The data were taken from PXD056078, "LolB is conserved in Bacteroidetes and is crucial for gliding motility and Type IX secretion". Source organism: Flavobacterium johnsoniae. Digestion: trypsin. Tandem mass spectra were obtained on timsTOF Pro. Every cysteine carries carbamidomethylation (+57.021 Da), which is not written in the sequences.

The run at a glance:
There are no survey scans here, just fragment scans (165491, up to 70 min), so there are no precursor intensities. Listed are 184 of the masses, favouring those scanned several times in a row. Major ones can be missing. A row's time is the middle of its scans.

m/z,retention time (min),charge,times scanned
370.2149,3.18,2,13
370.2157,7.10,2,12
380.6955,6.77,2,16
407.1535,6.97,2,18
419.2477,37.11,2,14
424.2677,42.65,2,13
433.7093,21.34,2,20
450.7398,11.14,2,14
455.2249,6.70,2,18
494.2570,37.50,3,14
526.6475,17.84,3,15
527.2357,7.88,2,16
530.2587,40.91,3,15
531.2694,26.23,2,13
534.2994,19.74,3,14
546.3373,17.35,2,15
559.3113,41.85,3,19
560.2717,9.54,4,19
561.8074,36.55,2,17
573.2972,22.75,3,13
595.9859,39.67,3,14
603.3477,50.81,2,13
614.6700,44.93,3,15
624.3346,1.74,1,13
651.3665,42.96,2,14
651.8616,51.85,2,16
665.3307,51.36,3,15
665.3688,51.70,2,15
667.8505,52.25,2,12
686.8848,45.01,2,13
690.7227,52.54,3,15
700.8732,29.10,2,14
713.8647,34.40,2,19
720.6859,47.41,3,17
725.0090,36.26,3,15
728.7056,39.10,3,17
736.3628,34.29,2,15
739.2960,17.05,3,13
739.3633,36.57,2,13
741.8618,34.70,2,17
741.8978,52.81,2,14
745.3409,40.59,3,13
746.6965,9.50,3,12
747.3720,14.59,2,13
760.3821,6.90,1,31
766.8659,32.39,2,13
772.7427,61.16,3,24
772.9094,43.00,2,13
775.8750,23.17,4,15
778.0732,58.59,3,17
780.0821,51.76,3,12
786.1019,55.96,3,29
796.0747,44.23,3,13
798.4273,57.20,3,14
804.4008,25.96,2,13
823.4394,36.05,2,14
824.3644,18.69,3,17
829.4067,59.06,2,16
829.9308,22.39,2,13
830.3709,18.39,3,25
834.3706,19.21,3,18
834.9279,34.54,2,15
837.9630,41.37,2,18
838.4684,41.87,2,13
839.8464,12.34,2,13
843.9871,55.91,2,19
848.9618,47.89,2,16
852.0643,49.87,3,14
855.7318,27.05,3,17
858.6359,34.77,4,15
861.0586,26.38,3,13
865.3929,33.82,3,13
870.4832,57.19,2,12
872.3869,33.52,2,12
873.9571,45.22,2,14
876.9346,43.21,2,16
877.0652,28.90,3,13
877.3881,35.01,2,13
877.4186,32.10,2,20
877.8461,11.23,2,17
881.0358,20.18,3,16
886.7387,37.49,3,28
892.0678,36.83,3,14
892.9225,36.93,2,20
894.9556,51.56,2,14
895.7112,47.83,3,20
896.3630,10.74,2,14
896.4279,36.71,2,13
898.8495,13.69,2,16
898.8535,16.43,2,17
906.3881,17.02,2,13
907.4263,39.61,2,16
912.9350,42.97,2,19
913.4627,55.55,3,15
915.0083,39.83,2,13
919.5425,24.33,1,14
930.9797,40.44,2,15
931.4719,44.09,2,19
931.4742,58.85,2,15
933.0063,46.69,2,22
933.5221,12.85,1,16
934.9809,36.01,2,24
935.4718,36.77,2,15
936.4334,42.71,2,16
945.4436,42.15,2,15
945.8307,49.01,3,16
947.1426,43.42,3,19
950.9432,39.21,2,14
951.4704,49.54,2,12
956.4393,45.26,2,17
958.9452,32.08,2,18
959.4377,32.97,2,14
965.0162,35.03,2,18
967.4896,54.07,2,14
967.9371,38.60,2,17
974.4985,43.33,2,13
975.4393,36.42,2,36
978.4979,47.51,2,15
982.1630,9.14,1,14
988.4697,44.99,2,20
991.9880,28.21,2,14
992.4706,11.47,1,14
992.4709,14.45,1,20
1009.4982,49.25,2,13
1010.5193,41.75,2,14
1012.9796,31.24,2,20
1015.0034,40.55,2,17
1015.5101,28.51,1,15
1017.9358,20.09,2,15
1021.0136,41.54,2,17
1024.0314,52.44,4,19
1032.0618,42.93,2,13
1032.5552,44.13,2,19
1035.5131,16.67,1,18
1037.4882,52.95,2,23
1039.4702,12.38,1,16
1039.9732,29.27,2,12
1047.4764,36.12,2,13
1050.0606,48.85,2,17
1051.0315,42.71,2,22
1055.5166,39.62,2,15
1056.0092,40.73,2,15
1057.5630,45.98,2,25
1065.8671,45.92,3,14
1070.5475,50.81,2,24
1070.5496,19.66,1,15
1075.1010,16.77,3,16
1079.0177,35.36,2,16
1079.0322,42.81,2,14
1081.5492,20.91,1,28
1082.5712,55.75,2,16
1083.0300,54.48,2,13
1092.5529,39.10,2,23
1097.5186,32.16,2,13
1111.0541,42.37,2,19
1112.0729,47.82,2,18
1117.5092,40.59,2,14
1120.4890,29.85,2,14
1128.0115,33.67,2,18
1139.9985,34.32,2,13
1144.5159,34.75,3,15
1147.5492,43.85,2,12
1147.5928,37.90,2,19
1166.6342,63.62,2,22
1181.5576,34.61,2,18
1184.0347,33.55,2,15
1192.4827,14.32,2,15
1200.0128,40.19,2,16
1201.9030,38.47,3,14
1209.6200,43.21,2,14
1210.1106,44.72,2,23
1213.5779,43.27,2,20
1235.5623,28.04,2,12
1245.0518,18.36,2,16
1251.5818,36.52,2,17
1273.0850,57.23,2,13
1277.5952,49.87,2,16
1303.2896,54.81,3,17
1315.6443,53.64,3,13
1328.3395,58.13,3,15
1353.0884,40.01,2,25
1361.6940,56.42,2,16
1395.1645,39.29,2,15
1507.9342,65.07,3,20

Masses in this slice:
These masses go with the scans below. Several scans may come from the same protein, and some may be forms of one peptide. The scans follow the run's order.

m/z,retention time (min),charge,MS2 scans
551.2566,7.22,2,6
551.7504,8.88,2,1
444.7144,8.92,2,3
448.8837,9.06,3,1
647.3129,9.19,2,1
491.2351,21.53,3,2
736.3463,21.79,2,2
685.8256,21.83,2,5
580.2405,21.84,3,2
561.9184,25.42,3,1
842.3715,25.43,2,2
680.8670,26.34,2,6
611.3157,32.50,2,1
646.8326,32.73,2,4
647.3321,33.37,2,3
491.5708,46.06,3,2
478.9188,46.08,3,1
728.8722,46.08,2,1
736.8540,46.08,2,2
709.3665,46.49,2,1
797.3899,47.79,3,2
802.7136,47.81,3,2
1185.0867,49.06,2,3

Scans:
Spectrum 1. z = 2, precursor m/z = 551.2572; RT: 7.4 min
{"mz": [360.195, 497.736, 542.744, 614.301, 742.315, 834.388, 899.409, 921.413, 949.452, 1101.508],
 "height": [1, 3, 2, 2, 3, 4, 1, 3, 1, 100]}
Top candidate: YSGYRDNAR
Est. probability: 60%
Fragment annotation: 360.195 (y3+) | 542.744 (p-NH3++) | 614.301 (y5-NH3+) | 742.315 (b6+) | 834.388 (y7-NH3+) | 921.413 (y8-NH3+) | 1101.508 (p+)

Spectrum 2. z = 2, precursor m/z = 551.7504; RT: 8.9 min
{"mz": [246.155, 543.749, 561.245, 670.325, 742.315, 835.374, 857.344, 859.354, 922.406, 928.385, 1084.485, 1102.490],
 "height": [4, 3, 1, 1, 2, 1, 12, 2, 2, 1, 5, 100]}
Top candidate: YSGYRDN(+0.98)AR
Est. probability: 90%
Fragment annotation: 246.155 (y2+) | 742.315 (b6+) | 835.374 (y7-NH3+) | 857.344 (b7+) | 922.406 (y8-NH3+) | 928.385 (b8+) | 1102.490 (p+)

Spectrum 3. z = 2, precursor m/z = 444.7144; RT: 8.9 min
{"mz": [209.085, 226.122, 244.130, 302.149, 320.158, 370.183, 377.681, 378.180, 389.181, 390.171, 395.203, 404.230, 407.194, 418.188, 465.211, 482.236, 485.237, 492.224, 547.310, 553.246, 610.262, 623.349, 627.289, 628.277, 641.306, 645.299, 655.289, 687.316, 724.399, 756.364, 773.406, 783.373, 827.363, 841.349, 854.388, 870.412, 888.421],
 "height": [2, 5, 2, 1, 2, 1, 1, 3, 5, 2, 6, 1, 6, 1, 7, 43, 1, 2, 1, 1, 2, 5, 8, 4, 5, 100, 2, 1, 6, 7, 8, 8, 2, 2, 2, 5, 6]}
Top candidate: DKYSGYR
Est. probability: 99%
Fragment annotation: 226.122 (b2-H2O+) | 244.130 (b2+) | 378.180 (y3-NH3+) | 389.181 (b3-H2O+) | 390.171 (b3-NH3+) | 395.203 (y3+) | 407.194 (b3+) | 465.211 (y4-NH3+) | 482.236 (y4+) | 627.289 (y5-H2O+) | 628.277 (y5-NH3+) | 645.299 (y5+) | 756.364 (y6-NH3+) | 888.421 (p+)

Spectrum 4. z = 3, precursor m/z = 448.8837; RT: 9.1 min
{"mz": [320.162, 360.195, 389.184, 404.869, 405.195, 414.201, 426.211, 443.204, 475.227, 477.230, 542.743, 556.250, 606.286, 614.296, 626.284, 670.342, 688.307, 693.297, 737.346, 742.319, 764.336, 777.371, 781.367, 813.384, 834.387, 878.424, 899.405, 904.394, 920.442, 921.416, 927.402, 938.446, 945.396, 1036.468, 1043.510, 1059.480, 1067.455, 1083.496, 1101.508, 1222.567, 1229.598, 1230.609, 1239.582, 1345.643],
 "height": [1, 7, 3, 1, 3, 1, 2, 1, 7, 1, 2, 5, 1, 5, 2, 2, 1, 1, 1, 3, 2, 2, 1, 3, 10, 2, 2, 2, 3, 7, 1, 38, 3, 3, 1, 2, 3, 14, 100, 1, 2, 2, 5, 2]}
Top candidate: DKYSGYRDNAR
Est. probability: 99%
Fragment annotation: 389.184 (b3-H2O+) | 426.211 (y7++) | 443.204 (p-NH3+++) | 475.227 (y4+) | 542.743 (y9-NH3++) | 614.296 (y5-NH3+) | 777.371 (y6-NH3+) | 834.387 (y7-NH3+) | 920.442 (y8-H2O+) | 921.416 (y8-NH3+) | 938.446 (y8+) | 1083.496 (y9-H2O+) | 1101.508 (y9+) | 1229.598 (y10+) | 1230.609 (y10+ iso1)

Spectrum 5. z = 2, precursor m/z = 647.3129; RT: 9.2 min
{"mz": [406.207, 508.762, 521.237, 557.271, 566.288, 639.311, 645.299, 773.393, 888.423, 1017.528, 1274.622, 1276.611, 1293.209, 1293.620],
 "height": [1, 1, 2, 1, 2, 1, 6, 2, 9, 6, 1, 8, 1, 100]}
Top candidate: YNKDKYSGYR
Est. probability: 90%
Fragment annotation: 406.207 (b3+) | 508.762 (y8++) | 521.237 (b4+) | 557.271 (y9-NH3++) | 645.299 (y5+) | 773.393 (y6+) | 888.423 (y7+) | 1293.620 (p+)

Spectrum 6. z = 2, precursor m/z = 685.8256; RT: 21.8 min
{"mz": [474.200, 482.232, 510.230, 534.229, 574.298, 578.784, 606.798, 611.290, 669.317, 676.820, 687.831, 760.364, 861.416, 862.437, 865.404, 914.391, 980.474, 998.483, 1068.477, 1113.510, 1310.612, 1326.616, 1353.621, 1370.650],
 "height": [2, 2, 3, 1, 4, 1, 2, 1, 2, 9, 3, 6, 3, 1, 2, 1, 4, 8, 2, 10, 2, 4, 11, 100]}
Top candidate: TGVDHTWNGVER
Est. probability: 99%
Fragment annotation: 510.230 (b5+) | 574.298 (y5+) | 606.798 (y10++) | 611.290 (b6+) | 676.820 (p-H2O++) | 760.364 (y6+) | 861.416 (y7+) | 980.474 (y8-H2O+) | 998.483 (y8+) | 1113.510 (y9+) | 1370.650 (p+)

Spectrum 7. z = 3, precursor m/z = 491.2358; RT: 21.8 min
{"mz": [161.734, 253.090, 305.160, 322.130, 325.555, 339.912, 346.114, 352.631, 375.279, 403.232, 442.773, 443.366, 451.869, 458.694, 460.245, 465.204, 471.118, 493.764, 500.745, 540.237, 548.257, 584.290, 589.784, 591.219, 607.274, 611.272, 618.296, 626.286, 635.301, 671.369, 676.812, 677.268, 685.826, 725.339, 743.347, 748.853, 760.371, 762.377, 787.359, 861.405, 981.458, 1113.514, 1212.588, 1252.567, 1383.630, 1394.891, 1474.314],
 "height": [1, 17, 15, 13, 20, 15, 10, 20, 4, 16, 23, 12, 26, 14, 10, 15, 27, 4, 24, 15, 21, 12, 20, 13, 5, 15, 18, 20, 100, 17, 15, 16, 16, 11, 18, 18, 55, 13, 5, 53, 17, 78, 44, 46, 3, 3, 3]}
Compared with scan 6, the neutral mass is about 101.05 Da heavier. Shared peaks include that scan's y6+, y7+ and y9+. Moved by the same mass: that scan's b5+ to 611.272 (b6+ here).
Top candidate: TTGVDHTWNGVER
Est. probability: 99%
Fragment annotation: 403.232 (y3+) | 460.245 (y4+) | 548.257 (y9-H2O++) | 611.272 (b6+) | 626.286 (y11-H2O++) | 635.301 (y11++) | 676.812 (y12-H2O++) | 685.826 (y12++) | 743.347 (y6-NH3+) | 760.371 (y6+) | 861.405 (y7+) | 981.458 (y8-NH3+) | 1113.514 (y9+) | 1212.588 (y10+) | 1252.567 (y11-NH3+)

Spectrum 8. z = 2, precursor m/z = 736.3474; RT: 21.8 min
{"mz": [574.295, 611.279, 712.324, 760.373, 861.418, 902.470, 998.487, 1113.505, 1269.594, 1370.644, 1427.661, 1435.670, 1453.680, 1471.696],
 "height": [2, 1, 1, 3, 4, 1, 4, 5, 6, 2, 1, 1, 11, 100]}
Same neutral mass as scan 7, at another charge and at about the same time. Recurring here: that scan's b6+, y6+, y7+ and y9+.
Top candidate: TTGVDHTWNGVER
Est. probability: 99%
Fragment annotation: 574.295 (y5+) | 611.279 (b6+) | 712.324 (b7+) | 760.373 (y6+) | 861.418 (y7+) | 998.487 (y8+) | 1113.505 (y9+) | 1269.594 (y11+) | 1370.644 (y12+) | 1471.696 (p+)

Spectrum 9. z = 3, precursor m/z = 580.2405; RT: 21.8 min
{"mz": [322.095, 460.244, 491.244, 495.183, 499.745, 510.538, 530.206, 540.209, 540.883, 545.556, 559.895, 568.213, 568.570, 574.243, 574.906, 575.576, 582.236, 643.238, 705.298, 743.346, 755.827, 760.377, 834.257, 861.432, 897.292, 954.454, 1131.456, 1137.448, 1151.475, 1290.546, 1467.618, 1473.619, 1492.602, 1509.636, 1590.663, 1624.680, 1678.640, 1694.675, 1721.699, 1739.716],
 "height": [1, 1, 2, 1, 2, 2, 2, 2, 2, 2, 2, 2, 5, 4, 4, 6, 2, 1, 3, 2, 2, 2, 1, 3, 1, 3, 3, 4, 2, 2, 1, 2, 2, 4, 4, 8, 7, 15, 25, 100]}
Top candidate: DNTTGVDHTWNGVER with a calcium ion in place of two protons (+37.947 Da) (unlocalised)
Est. probability: 40%
Fragment annotation: 460.244 (y4+) | 499.745 (y8++) | 574.243 (p-H2O+++) | 743.346 (y6-NH3+) | 760.377 (y6+) | 861.432 (y7+) | 1151.475 (y9+) | 1492.602 (y13-NH3+) | 1509.636 (y13+)

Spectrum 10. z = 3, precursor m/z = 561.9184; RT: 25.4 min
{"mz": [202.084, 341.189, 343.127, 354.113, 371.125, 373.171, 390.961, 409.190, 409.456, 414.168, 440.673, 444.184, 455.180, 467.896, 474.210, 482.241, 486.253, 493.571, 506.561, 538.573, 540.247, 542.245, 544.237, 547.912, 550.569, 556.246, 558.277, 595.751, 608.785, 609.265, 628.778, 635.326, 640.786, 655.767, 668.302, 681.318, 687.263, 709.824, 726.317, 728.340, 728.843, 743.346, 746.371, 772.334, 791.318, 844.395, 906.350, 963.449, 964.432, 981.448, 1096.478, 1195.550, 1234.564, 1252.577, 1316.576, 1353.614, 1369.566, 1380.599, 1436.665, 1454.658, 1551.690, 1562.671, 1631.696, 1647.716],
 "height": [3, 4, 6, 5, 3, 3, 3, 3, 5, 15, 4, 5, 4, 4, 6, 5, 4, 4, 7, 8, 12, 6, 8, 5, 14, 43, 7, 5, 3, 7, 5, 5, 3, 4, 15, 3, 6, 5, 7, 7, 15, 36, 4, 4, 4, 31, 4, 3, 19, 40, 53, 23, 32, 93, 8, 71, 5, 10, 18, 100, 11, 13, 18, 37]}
Top candidate: DNTTGVDHTWN(-17.03)GVER
Est. probability: 70%
Fragment annotation: 202.084 (a2+) | 373.171 (int(TGVD)) | 414.168 (b4-H2O+) | 540.247 (y5-NH3+) | 556.246 (p-NH3+++) | 668.302 (y12-H2O++) | 726.317 (y6-NH3+) | 743.346 (y6+) | 844.395 (y7+) | 963.449 (y8-H2O+) | 964.432 (y8-NH3+) | 981.448 (y8+) | 1096.478 (y9+) | 1195.550 (y10+) | 1234.564 (y11-H2O+) | 1252.577 (y11+) | 1353.614 (y12+) | 1380.599 (b13+) | 1436.665 (y13-H2O+) | 1454.658 (y13+) | 1551.690 (y14-NH3+)

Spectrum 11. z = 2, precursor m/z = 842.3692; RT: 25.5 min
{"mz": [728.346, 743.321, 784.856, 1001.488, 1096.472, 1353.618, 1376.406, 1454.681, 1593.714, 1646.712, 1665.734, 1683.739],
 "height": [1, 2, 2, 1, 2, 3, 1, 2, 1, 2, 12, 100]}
Top candidate: DNTTGVDHTWN(-17.03)GVER
Est. probability: 35%
Fragment annotation: 784.856 (y14++) | 1096.472 (y9+) | 1353.618 (y12+) | 1454.681 (y13+) | 1683.739 (p+)

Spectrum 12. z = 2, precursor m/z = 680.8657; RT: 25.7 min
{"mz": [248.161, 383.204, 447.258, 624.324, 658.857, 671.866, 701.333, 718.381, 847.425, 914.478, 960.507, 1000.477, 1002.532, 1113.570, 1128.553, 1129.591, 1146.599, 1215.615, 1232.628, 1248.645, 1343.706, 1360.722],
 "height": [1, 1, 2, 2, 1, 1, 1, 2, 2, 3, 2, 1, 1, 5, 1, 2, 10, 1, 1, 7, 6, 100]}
Top candidate: ITWLERDAQTK
Est. probability: 99%
Fragment annotation: 248.161 (y2+) | 383.204 (b3-H2O+) | 447.258 (y4+) | 624.324 (y10++) | 671.866 (p-H2O++) | 718.381 (y6+) | 847.425 (y7+) | 914.478 (b7+) | 960.507 (y8+) | 1113.570 (b9+) | 1146.599 (y9+) | 1360.722 (p+)

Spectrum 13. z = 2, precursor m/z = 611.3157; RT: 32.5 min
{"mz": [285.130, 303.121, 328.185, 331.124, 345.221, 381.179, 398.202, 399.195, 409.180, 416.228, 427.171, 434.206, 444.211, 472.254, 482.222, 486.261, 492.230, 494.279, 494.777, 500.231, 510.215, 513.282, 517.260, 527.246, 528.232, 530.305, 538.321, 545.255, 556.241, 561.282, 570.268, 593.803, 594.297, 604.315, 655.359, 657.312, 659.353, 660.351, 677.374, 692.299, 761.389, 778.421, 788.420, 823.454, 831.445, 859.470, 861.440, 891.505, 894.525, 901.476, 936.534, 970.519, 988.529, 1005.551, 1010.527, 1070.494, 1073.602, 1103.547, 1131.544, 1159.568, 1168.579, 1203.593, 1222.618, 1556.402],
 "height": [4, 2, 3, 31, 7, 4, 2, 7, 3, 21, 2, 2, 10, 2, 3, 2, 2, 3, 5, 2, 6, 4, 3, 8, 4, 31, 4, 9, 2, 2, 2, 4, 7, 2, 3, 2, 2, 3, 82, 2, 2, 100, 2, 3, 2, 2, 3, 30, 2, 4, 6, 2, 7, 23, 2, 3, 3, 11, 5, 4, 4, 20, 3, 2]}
Top candidate: TDNLTFNAGLR
Est. probability: 99%
Fragment annotation: 331.124 (b3+) | 345.221 (y3+) | 434.206 (int(TFNA)) | 444.211 (b4+) | 494.279 (y9-H2O++) | 513.282 (y5-NH3+) | 517.260 (a5+) | 527.246 (b5-H2O+) | 528.232 (b5-NH3+) | 530.305 (y5+) | 545.255 (b5+) | 660.351 (y6-NH3+) | 677.374 (y6+) | 761.389 (y7-NH3+) | 778.421 (y7+) | 891.505 (y8+) | 988.529 (y9-NH3+) | 1005.551 (y9+) | 1103.547 (y10-NH3+)

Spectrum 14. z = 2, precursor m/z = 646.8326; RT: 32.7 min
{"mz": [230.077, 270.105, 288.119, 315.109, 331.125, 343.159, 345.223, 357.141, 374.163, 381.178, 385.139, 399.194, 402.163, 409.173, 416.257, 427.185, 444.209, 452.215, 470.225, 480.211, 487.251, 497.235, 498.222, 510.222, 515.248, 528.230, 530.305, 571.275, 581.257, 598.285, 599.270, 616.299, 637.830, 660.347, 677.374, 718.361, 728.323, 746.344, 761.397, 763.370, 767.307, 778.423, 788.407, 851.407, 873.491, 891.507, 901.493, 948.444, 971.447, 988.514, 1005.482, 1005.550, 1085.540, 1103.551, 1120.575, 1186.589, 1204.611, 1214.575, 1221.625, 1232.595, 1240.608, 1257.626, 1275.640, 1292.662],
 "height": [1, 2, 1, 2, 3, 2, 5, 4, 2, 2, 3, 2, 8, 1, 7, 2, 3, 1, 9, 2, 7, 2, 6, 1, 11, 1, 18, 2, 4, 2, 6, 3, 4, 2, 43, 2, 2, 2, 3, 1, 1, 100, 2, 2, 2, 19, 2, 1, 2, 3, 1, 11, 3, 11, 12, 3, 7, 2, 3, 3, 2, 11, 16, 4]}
Compared with scan 13, the neutral mass is about 71.03 Da heavier. The peaks in common include scan 13's y3+, y5+, y6+, y7+, y8+ and y9+. Shifted by that mass: scan 13's b3+ to 402.163 (b4+ here), b4+ to 515.248 (b5+ here), b5+ to 616.299 (b6+ here).
Top candidate: ATDNLTFNAGLR
Est. probability: 99%
Fragment annotation: 230.077 (int(DN)) | 288.119 (b3+) | 331.125 (int(TDN)) | 343.159 (int(DNL)) | 345.223 (y3+) | 385.139 (b4-NH3+) | 402.163 (b4+) | 444.209 (int(TDNL)) | 487.251 (a5+) | 497.235 (b5-H2O+) | 498.222 (b5-NH3+) | 515.248 (b5+) | 530.305 (y5+) | 598.285 (b6-H2O+) | 599.270 (b6-NH3+) | 616.299 (b6+) | 637.830 (p-H2O++) | 660.347 (y6-NH3+) | 677.374 (y6+) | 746.344 (b7-NH3+) | 761.397 (y7-NH3+) | 763.370 (b7+) | 778.423 (y7+) | 873.491 (y8-H2O+) | 891.507 (y8+) | 948.444 (b9+) | 988.514 (y9-NH3+) | 1005.550 (y9+) | 1103.551 (y10-NH3+) | 1120.575 (y10+) | 1221.625 (y11+) | 1292.662 (p+)

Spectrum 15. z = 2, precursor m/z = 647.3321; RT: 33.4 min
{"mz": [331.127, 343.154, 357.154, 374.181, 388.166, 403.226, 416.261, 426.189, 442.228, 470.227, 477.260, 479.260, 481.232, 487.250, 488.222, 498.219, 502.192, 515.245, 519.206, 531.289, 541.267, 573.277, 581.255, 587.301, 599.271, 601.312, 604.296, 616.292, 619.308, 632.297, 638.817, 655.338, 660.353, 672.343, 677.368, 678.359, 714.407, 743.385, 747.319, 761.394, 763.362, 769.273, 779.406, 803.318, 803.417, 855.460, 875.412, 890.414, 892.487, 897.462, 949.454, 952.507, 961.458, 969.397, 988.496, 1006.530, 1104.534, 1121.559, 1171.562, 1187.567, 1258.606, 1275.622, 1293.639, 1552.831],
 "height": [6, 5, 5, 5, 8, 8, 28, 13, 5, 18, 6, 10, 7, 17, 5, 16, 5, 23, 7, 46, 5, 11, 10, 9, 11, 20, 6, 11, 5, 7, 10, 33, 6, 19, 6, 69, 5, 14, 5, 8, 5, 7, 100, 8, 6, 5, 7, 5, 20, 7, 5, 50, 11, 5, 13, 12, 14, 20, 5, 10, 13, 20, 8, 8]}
Relative to scan 14, this peptide measures about 1.00 Da heavier. The peaks in common include scan 14's b5+, b6+ and b7+. Moved by the same mass: scan 14's y6+ to 678.359, y7+ to 779.406, y8+ to 892.487, y9+ to 1006.530, y10+ to 1121.559.
Top candidate: ATDNLTFN(+0.98)AGLR
Est. probability: 99%
Fragment annotation: 331.127 (int(TDN)) | 416.261 (y4+) | 487.250 (a5+) | 498.219 (b5-NH3+) | 515.245 (b5+) | 531.289 (y5+) | 599.271 (b6-NH3+) | 616.292 (b6+) | 638.817 (p-NH3++) | 678.359 (y6+) | 761.394 (y7-H2O+) | 763.362 (b7+) | 779.406 (y7+) | 892.487 (y8+) | 1006.530 (y9+) | 1104.534 (y10-NH3+) | 1121.559 (y10+) | 1293.639 (p+)

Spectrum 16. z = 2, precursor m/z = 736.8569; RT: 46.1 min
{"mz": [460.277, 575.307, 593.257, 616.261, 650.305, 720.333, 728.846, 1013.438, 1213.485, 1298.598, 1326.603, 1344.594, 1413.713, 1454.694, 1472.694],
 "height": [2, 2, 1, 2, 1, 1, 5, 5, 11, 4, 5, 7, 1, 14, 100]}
Top candidate: no peptide assigned

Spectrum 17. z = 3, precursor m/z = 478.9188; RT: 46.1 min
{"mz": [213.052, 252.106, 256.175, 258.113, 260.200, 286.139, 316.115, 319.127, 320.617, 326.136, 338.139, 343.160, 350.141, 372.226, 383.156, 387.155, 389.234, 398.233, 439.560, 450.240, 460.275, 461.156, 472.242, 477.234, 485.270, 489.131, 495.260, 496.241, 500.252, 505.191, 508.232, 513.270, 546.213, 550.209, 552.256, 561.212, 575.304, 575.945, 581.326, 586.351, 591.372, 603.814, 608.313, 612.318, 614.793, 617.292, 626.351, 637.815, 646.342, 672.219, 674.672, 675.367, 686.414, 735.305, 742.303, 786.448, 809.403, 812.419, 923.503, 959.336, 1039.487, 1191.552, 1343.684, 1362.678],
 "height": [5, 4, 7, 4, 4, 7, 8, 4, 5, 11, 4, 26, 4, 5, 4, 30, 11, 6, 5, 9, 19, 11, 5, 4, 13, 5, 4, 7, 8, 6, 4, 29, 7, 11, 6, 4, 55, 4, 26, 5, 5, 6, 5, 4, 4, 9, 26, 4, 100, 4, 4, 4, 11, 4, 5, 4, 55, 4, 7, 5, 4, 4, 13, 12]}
Top candidate: GLLNDIYADAEIK
Est. probability: 99%
Fragment annotation: 260.200 (y2+) | 316.115 (int(DAE)) | 343.160 (int(LND)) | 389.234 (y3+) | 398.233 (b4+) | 460.275 (y4+) | 485.270 (a5+) | 495.260 (b5-H2O+) | 496.241 (b5-NH3+) | 513.270 (b5+) | 575.304 (y5+) | 626.351 (b6+) | 646.342 (y6+) | 809.403 (y7+)

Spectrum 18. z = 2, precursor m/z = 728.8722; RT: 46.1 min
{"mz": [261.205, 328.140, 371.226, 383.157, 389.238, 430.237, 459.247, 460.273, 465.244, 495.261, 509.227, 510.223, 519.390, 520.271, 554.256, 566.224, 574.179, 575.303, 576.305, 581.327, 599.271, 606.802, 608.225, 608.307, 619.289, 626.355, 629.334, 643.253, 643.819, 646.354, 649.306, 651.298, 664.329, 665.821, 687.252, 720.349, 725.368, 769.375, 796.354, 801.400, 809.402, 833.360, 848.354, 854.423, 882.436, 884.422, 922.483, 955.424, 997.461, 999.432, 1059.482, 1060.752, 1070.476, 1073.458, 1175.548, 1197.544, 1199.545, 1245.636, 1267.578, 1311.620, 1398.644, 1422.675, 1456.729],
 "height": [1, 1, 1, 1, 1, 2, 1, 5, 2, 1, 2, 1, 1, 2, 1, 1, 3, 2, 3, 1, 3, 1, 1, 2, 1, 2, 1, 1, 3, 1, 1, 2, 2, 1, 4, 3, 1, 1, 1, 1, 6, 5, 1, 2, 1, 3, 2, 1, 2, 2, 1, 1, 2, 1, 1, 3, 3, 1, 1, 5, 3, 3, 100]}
Top candidate: GLLNDIYADAEIK with a sodium ion in place of a proton (+21.982 Da) (unlocalised)
Est. probability: 40%
Fragment annotation: 371.226 (y3-H2O+) | 389.238 (y3+) | 460.273 (y4+) | 575.303 (y5+) | 643.819 (y11++) | 720.349 (p-NH3++) | 809.402 (y7+) | 882.436 (b8+) | 922.483 (y8+) | 997.461 (b9+) | 1059.482 (y9+) | 1197.544 (b11+) | 1456.729 (p+)

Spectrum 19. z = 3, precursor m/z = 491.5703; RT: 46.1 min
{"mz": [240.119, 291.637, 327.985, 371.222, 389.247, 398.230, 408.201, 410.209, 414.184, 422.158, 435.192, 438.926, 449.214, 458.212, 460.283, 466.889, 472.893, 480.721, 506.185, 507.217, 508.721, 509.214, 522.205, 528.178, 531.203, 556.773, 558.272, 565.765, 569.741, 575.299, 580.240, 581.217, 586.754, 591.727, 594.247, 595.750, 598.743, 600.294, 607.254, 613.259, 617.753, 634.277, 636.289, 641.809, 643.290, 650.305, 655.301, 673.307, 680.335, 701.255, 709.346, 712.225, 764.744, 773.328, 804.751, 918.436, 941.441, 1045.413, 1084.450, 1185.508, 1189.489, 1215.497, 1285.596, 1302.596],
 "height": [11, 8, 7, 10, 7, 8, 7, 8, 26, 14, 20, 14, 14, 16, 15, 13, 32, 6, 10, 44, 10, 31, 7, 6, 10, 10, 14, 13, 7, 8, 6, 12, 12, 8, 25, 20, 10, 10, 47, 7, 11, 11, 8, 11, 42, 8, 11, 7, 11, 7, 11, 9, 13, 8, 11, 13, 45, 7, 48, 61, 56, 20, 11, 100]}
Top candidate: GLLNDIYADAEIK plus a calcium ion in place of two protons (+37.947 Da), site not determined
Est. probability: 90%
Fragment annotation: 371.222 (y3-H2O+) | 389.247 (y3+) | 460.283 (y4+) | 480.721 (y8++) | 586.754 (y10-NH3++) | 613.259 (y5+) | 643.290 (y11-NH3++) | 1084.450 (b10+) | 1189.489 (y10+) | 1302.596 (y11+)

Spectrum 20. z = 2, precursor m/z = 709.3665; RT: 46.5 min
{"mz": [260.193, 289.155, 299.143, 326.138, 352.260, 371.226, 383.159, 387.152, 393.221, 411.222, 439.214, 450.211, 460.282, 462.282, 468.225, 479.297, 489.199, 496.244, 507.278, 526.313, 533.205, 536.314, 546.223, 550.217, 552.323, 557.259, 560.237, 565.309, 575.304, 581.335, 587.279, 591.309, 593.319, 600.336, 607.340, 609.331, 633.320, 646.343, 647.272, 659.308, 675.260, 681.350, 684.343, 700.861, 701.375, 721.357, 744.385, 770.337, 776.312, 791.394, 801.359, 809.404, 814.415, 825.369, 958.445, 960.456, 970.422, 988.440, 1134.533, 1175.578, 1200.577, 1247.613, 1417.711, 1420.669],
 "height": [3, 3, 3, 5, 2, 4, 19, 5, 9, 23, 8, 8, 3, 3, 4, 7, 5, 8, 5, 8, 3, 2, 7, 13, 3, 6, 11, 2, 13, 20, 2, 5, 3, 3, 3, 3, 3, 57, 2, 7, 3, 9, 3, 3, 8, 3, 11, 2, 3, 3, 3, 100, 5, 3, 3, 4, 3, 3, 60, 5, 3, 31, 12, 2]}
Against scan 17, the neutral mass is about 17.02 Da lighter. Shared peaks include scan 17's y2+, y4+, y5+, y6+ and y7+. Shifted by that mass: scan 17's b5+ to 496.244, b6+ to 609.331.
Top candidate: GLLN(-17.03)DIYADAEIK
Est. probability: 70%
Fragment annotation: 260.193 (y2+) | 371.226 (y3-H2O+) | 387.152 (int(ADAE)) | 460.282 (y4+) | 489.199 (int(N(-17.03)DIY)) | 496.244 (b5+) | 575.304 (y5+) | 591.309 (b6-H2O+) | 609.331 (b6+) | 646.343 (y6+) | 700.861 (p-NH3++) | 791.394 (y7-H2O+) | 809.404 (y7+) | 958.445 (b9+) | 1134.533 (y10+) | 1247.613 (y11+)

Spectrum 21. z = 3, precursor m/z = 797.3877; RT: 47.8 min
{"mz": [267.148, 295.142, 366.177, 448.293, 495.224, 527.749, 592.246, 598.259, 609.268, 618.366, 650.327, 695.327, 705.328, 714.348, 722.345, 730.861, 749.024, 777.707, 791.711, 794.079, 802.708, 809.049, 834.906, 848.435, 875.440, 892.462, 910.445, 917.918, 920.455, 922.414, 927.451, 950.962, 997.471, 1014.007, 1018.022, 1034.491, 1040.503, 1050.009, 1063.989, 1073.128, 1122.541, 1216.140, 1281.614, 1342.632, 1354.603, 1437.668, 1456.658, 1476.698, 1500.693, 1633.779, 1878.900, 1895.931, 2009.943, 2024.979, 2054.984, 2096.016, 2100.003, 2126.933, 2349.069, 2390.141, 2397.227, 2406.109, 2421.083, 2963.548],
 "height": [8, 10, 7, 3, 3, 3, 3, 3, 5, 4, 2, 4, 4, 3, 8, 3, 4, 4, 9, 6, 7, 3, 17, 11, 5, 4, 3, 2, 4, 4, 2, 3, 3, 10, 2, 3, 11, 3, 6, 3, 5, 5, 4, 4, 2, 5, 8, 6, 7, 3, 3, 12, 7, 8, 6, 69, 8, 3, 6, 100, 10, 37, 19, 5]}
Top candidate: FFAENLGILDNNTADDAVTTVK with a sodium ion in place of a proton (+21.982 Da) (unlocalised)
Est. probability: 40%
Fragment annotation: 267.148 (a2+) | 295.142 (b2+) | 366.177 (b3+) | 495.224 (b4+) | 592.246 (b5-NH3+) | 609.268 (b5+) | 705.328 (b6-NH3+) | 722.345 (b6+) | 791.711 (p-NH3+++) | 834.906 (y16++) | 848.435 (y8+) | 875.440 (b8-NH3+) | 892.462 (b8+) | 1878.900 (y18-NH3+) | 1895.931 (y18+) | 2024.979 (y19+) | 2096.016 (y20+) | 2126.933 (b20-H2O+) | 2390.141 (p+)

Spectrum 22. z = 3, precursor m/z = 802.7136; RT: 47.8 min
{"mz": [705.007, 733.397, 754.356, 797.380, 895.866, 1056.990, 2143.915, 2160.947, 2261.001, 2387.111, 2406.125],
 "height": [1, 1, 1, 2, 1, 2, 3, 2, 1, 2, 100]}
Top candidate: FFAENLGILDNNTADDAVTTVK + a potassium ion in place of a proton (+37.956 Da) (site open)
Est. probability: 40%
Fragment annotation: 733.397 (y7+) | 2143.915 (b20-NH3+) | 2160.947 (b20+) | 2406.125 (p+)

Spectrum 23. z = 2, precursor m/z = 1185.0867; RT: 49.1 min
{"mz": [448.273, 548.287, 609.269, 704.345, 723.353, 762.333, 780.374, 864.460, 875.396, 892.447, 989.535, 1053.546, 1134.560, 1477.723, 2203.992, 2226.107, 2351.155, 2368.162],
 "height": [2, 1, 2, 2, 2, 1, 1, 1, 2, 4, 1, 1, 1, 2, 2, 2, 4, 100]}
Top candidate: FFAENLGILDNNTADDAVTTVK selected as M+1
Est. probability: 60%
Fragment annotation: 448.273 (y4+) | 609.269 (b5+) | 704.345 (b6-H2O+) | 762.333 (b7-NH3+) | 864.460 (a8+) | 892.447 (b8+) | 1134.560 (y11+) | 2368.162 (p+)

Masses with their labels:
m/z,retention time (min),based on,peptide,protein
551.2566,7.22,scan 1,YSGYRDNAR (uncertain),"Outer membrane receptor proteins, mostly Fe transport (A0A1M5H4G5), if the peptide is right"
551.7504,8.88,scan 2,YSGYRDN(+0.98)AR,"Outer membrane receptor proteins, mostly Fe transport (A0A1M5H4G5)"
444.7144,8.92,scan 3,DKYSGYR,"Outer membrane receptor proteins, mostly Fe transport (A0A1M5H4G5)"
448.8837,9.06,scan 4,DKYSGYRDNAR,"Outer membrane receptor proteins, mostly Fe transport (A0A1M5H4G5)"
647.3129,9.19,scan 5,YNKDKYSGYR,"Outer membrane receptor proteins, mostly Fe transport (A0A1M5H4G5)"
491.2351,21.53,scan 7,TTGVDHTWNGVER,"Outer membrane receptor proteins, mostly Fe transport (A0A1M5H4G5)"
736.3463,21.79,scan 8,TTGVDHTWNGVER,"Outer membrane receptor proteins, mostly Fe transport (A0A1M5H4G5)"
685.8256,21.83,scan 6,TGVDHTWNGVER,"Outer membrane receptor proteins, mostly Fe transport (A0A1M5H4G5)"
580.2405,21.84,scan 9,DNTTGVDHTWNGVER + a calcium ion in place of two protons (+37.947 Da) (site open) (only a guess),"Outer membrane receptor proteins, mostly Fe transport (A0A1M5H4G5), if the peptide is right"
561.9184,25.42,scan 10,DNTTGVDHTWN(-17.03)GVER (uncertain),"Outer membrane receptor proteins, mostly Fe transport (A0A1M5H4G5), if the peptide is right"
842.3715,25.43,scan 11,DNTTGVDHTWN(-17.03)GVER (only a guess),"Outer membrane receptor proteins, mostly Fe transport (A0A1M5H4G5), if the peptide is right"
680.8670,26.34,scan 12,ITWLERDAQTK,"Outer membrane receptor proteins, mostly Fe transport (A0A1M5H4G5)"
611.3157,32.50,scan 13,TDNLTFNAGLR,"Outer membrane receptor proteins, mostly Fe transport (A0A1M5H4G5)"
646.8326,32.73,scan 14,ATDNLTFNAGLR,"Outer membrane receptor proteins, mostly Fe transport (A0A1M5H4G5)"
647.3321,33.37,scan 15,ATDNLTFN(+0.98)AGLR,"Outer membrane receptor proteins, mostly Fe transport (A0A1M5H4G5)"
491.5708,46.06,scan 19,"GLLNDIYADAEIK, carrying a calcium ion in place of two protons (+37.947 Da) at an undetermined site","Outer membrane receptor proteins, mostly Fe transport (A0A1M5H4G5)"
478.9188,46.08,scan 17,GLLNDIYADAEIK,"Outer membrane receptor proteins, mostly Fe transport (A0A1M5H4G5)"
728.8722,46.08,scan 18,GLLNDIYADAEIK + a sodium ion in place of a proton (+21.982 Da) (site open) (only a guess),"Outer membrane receptor proteins, mostly Fe transport (A0A1M5H4G5), if the peptide is right"
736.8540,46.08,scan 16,not assigned,-
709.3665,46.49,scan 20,GLLN(-17.03)DIYADAEIK (uncertain),"Outer membrane receptor proteins, mostly Fe transport (A0A1M5H4G5), if the peptide is right"
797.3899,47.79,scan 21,FFAENLGILDNNTADDAVTTVK with a sodium ion in place of a proton (+21.982 Da) (unlocalised) (only a guess),"Outer membrane receptor proteins, mostly Fe transport (A0A1M5H4G5), if the peptide is right"
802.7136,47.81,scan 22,FFAENLGILDNNTADDAVTTVK with a potassium ion in place of a proton (+37.956 Da) (unlocalised) (only a guess),"Outer membrane receptor proteins, mostly Fe transport (A0A1M5H4G5), if the peptide is right"
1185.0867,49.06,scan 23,FFAENLGILDNNTADDAVTTVK selected as M+1 (uncertain),"Outer membrane receptor proteins, mostly Fe transport (A0A1M5H4G5), if the peptide is right"

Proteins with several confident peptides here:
- Scans 2, 3, 4, 5, 6, 7, 8, 12, 13, 14, 15, 17 and 19: 10 peptides of Outer membrane receptor proteins, mostly Fe transport (SAMN05444388_101690, A0A1M5H4G5). These scans cover residues 531-593 of its 879 residues. Scans 1, 9, 10, 11, 18, 20, 21, 22 and 23 may belong here too.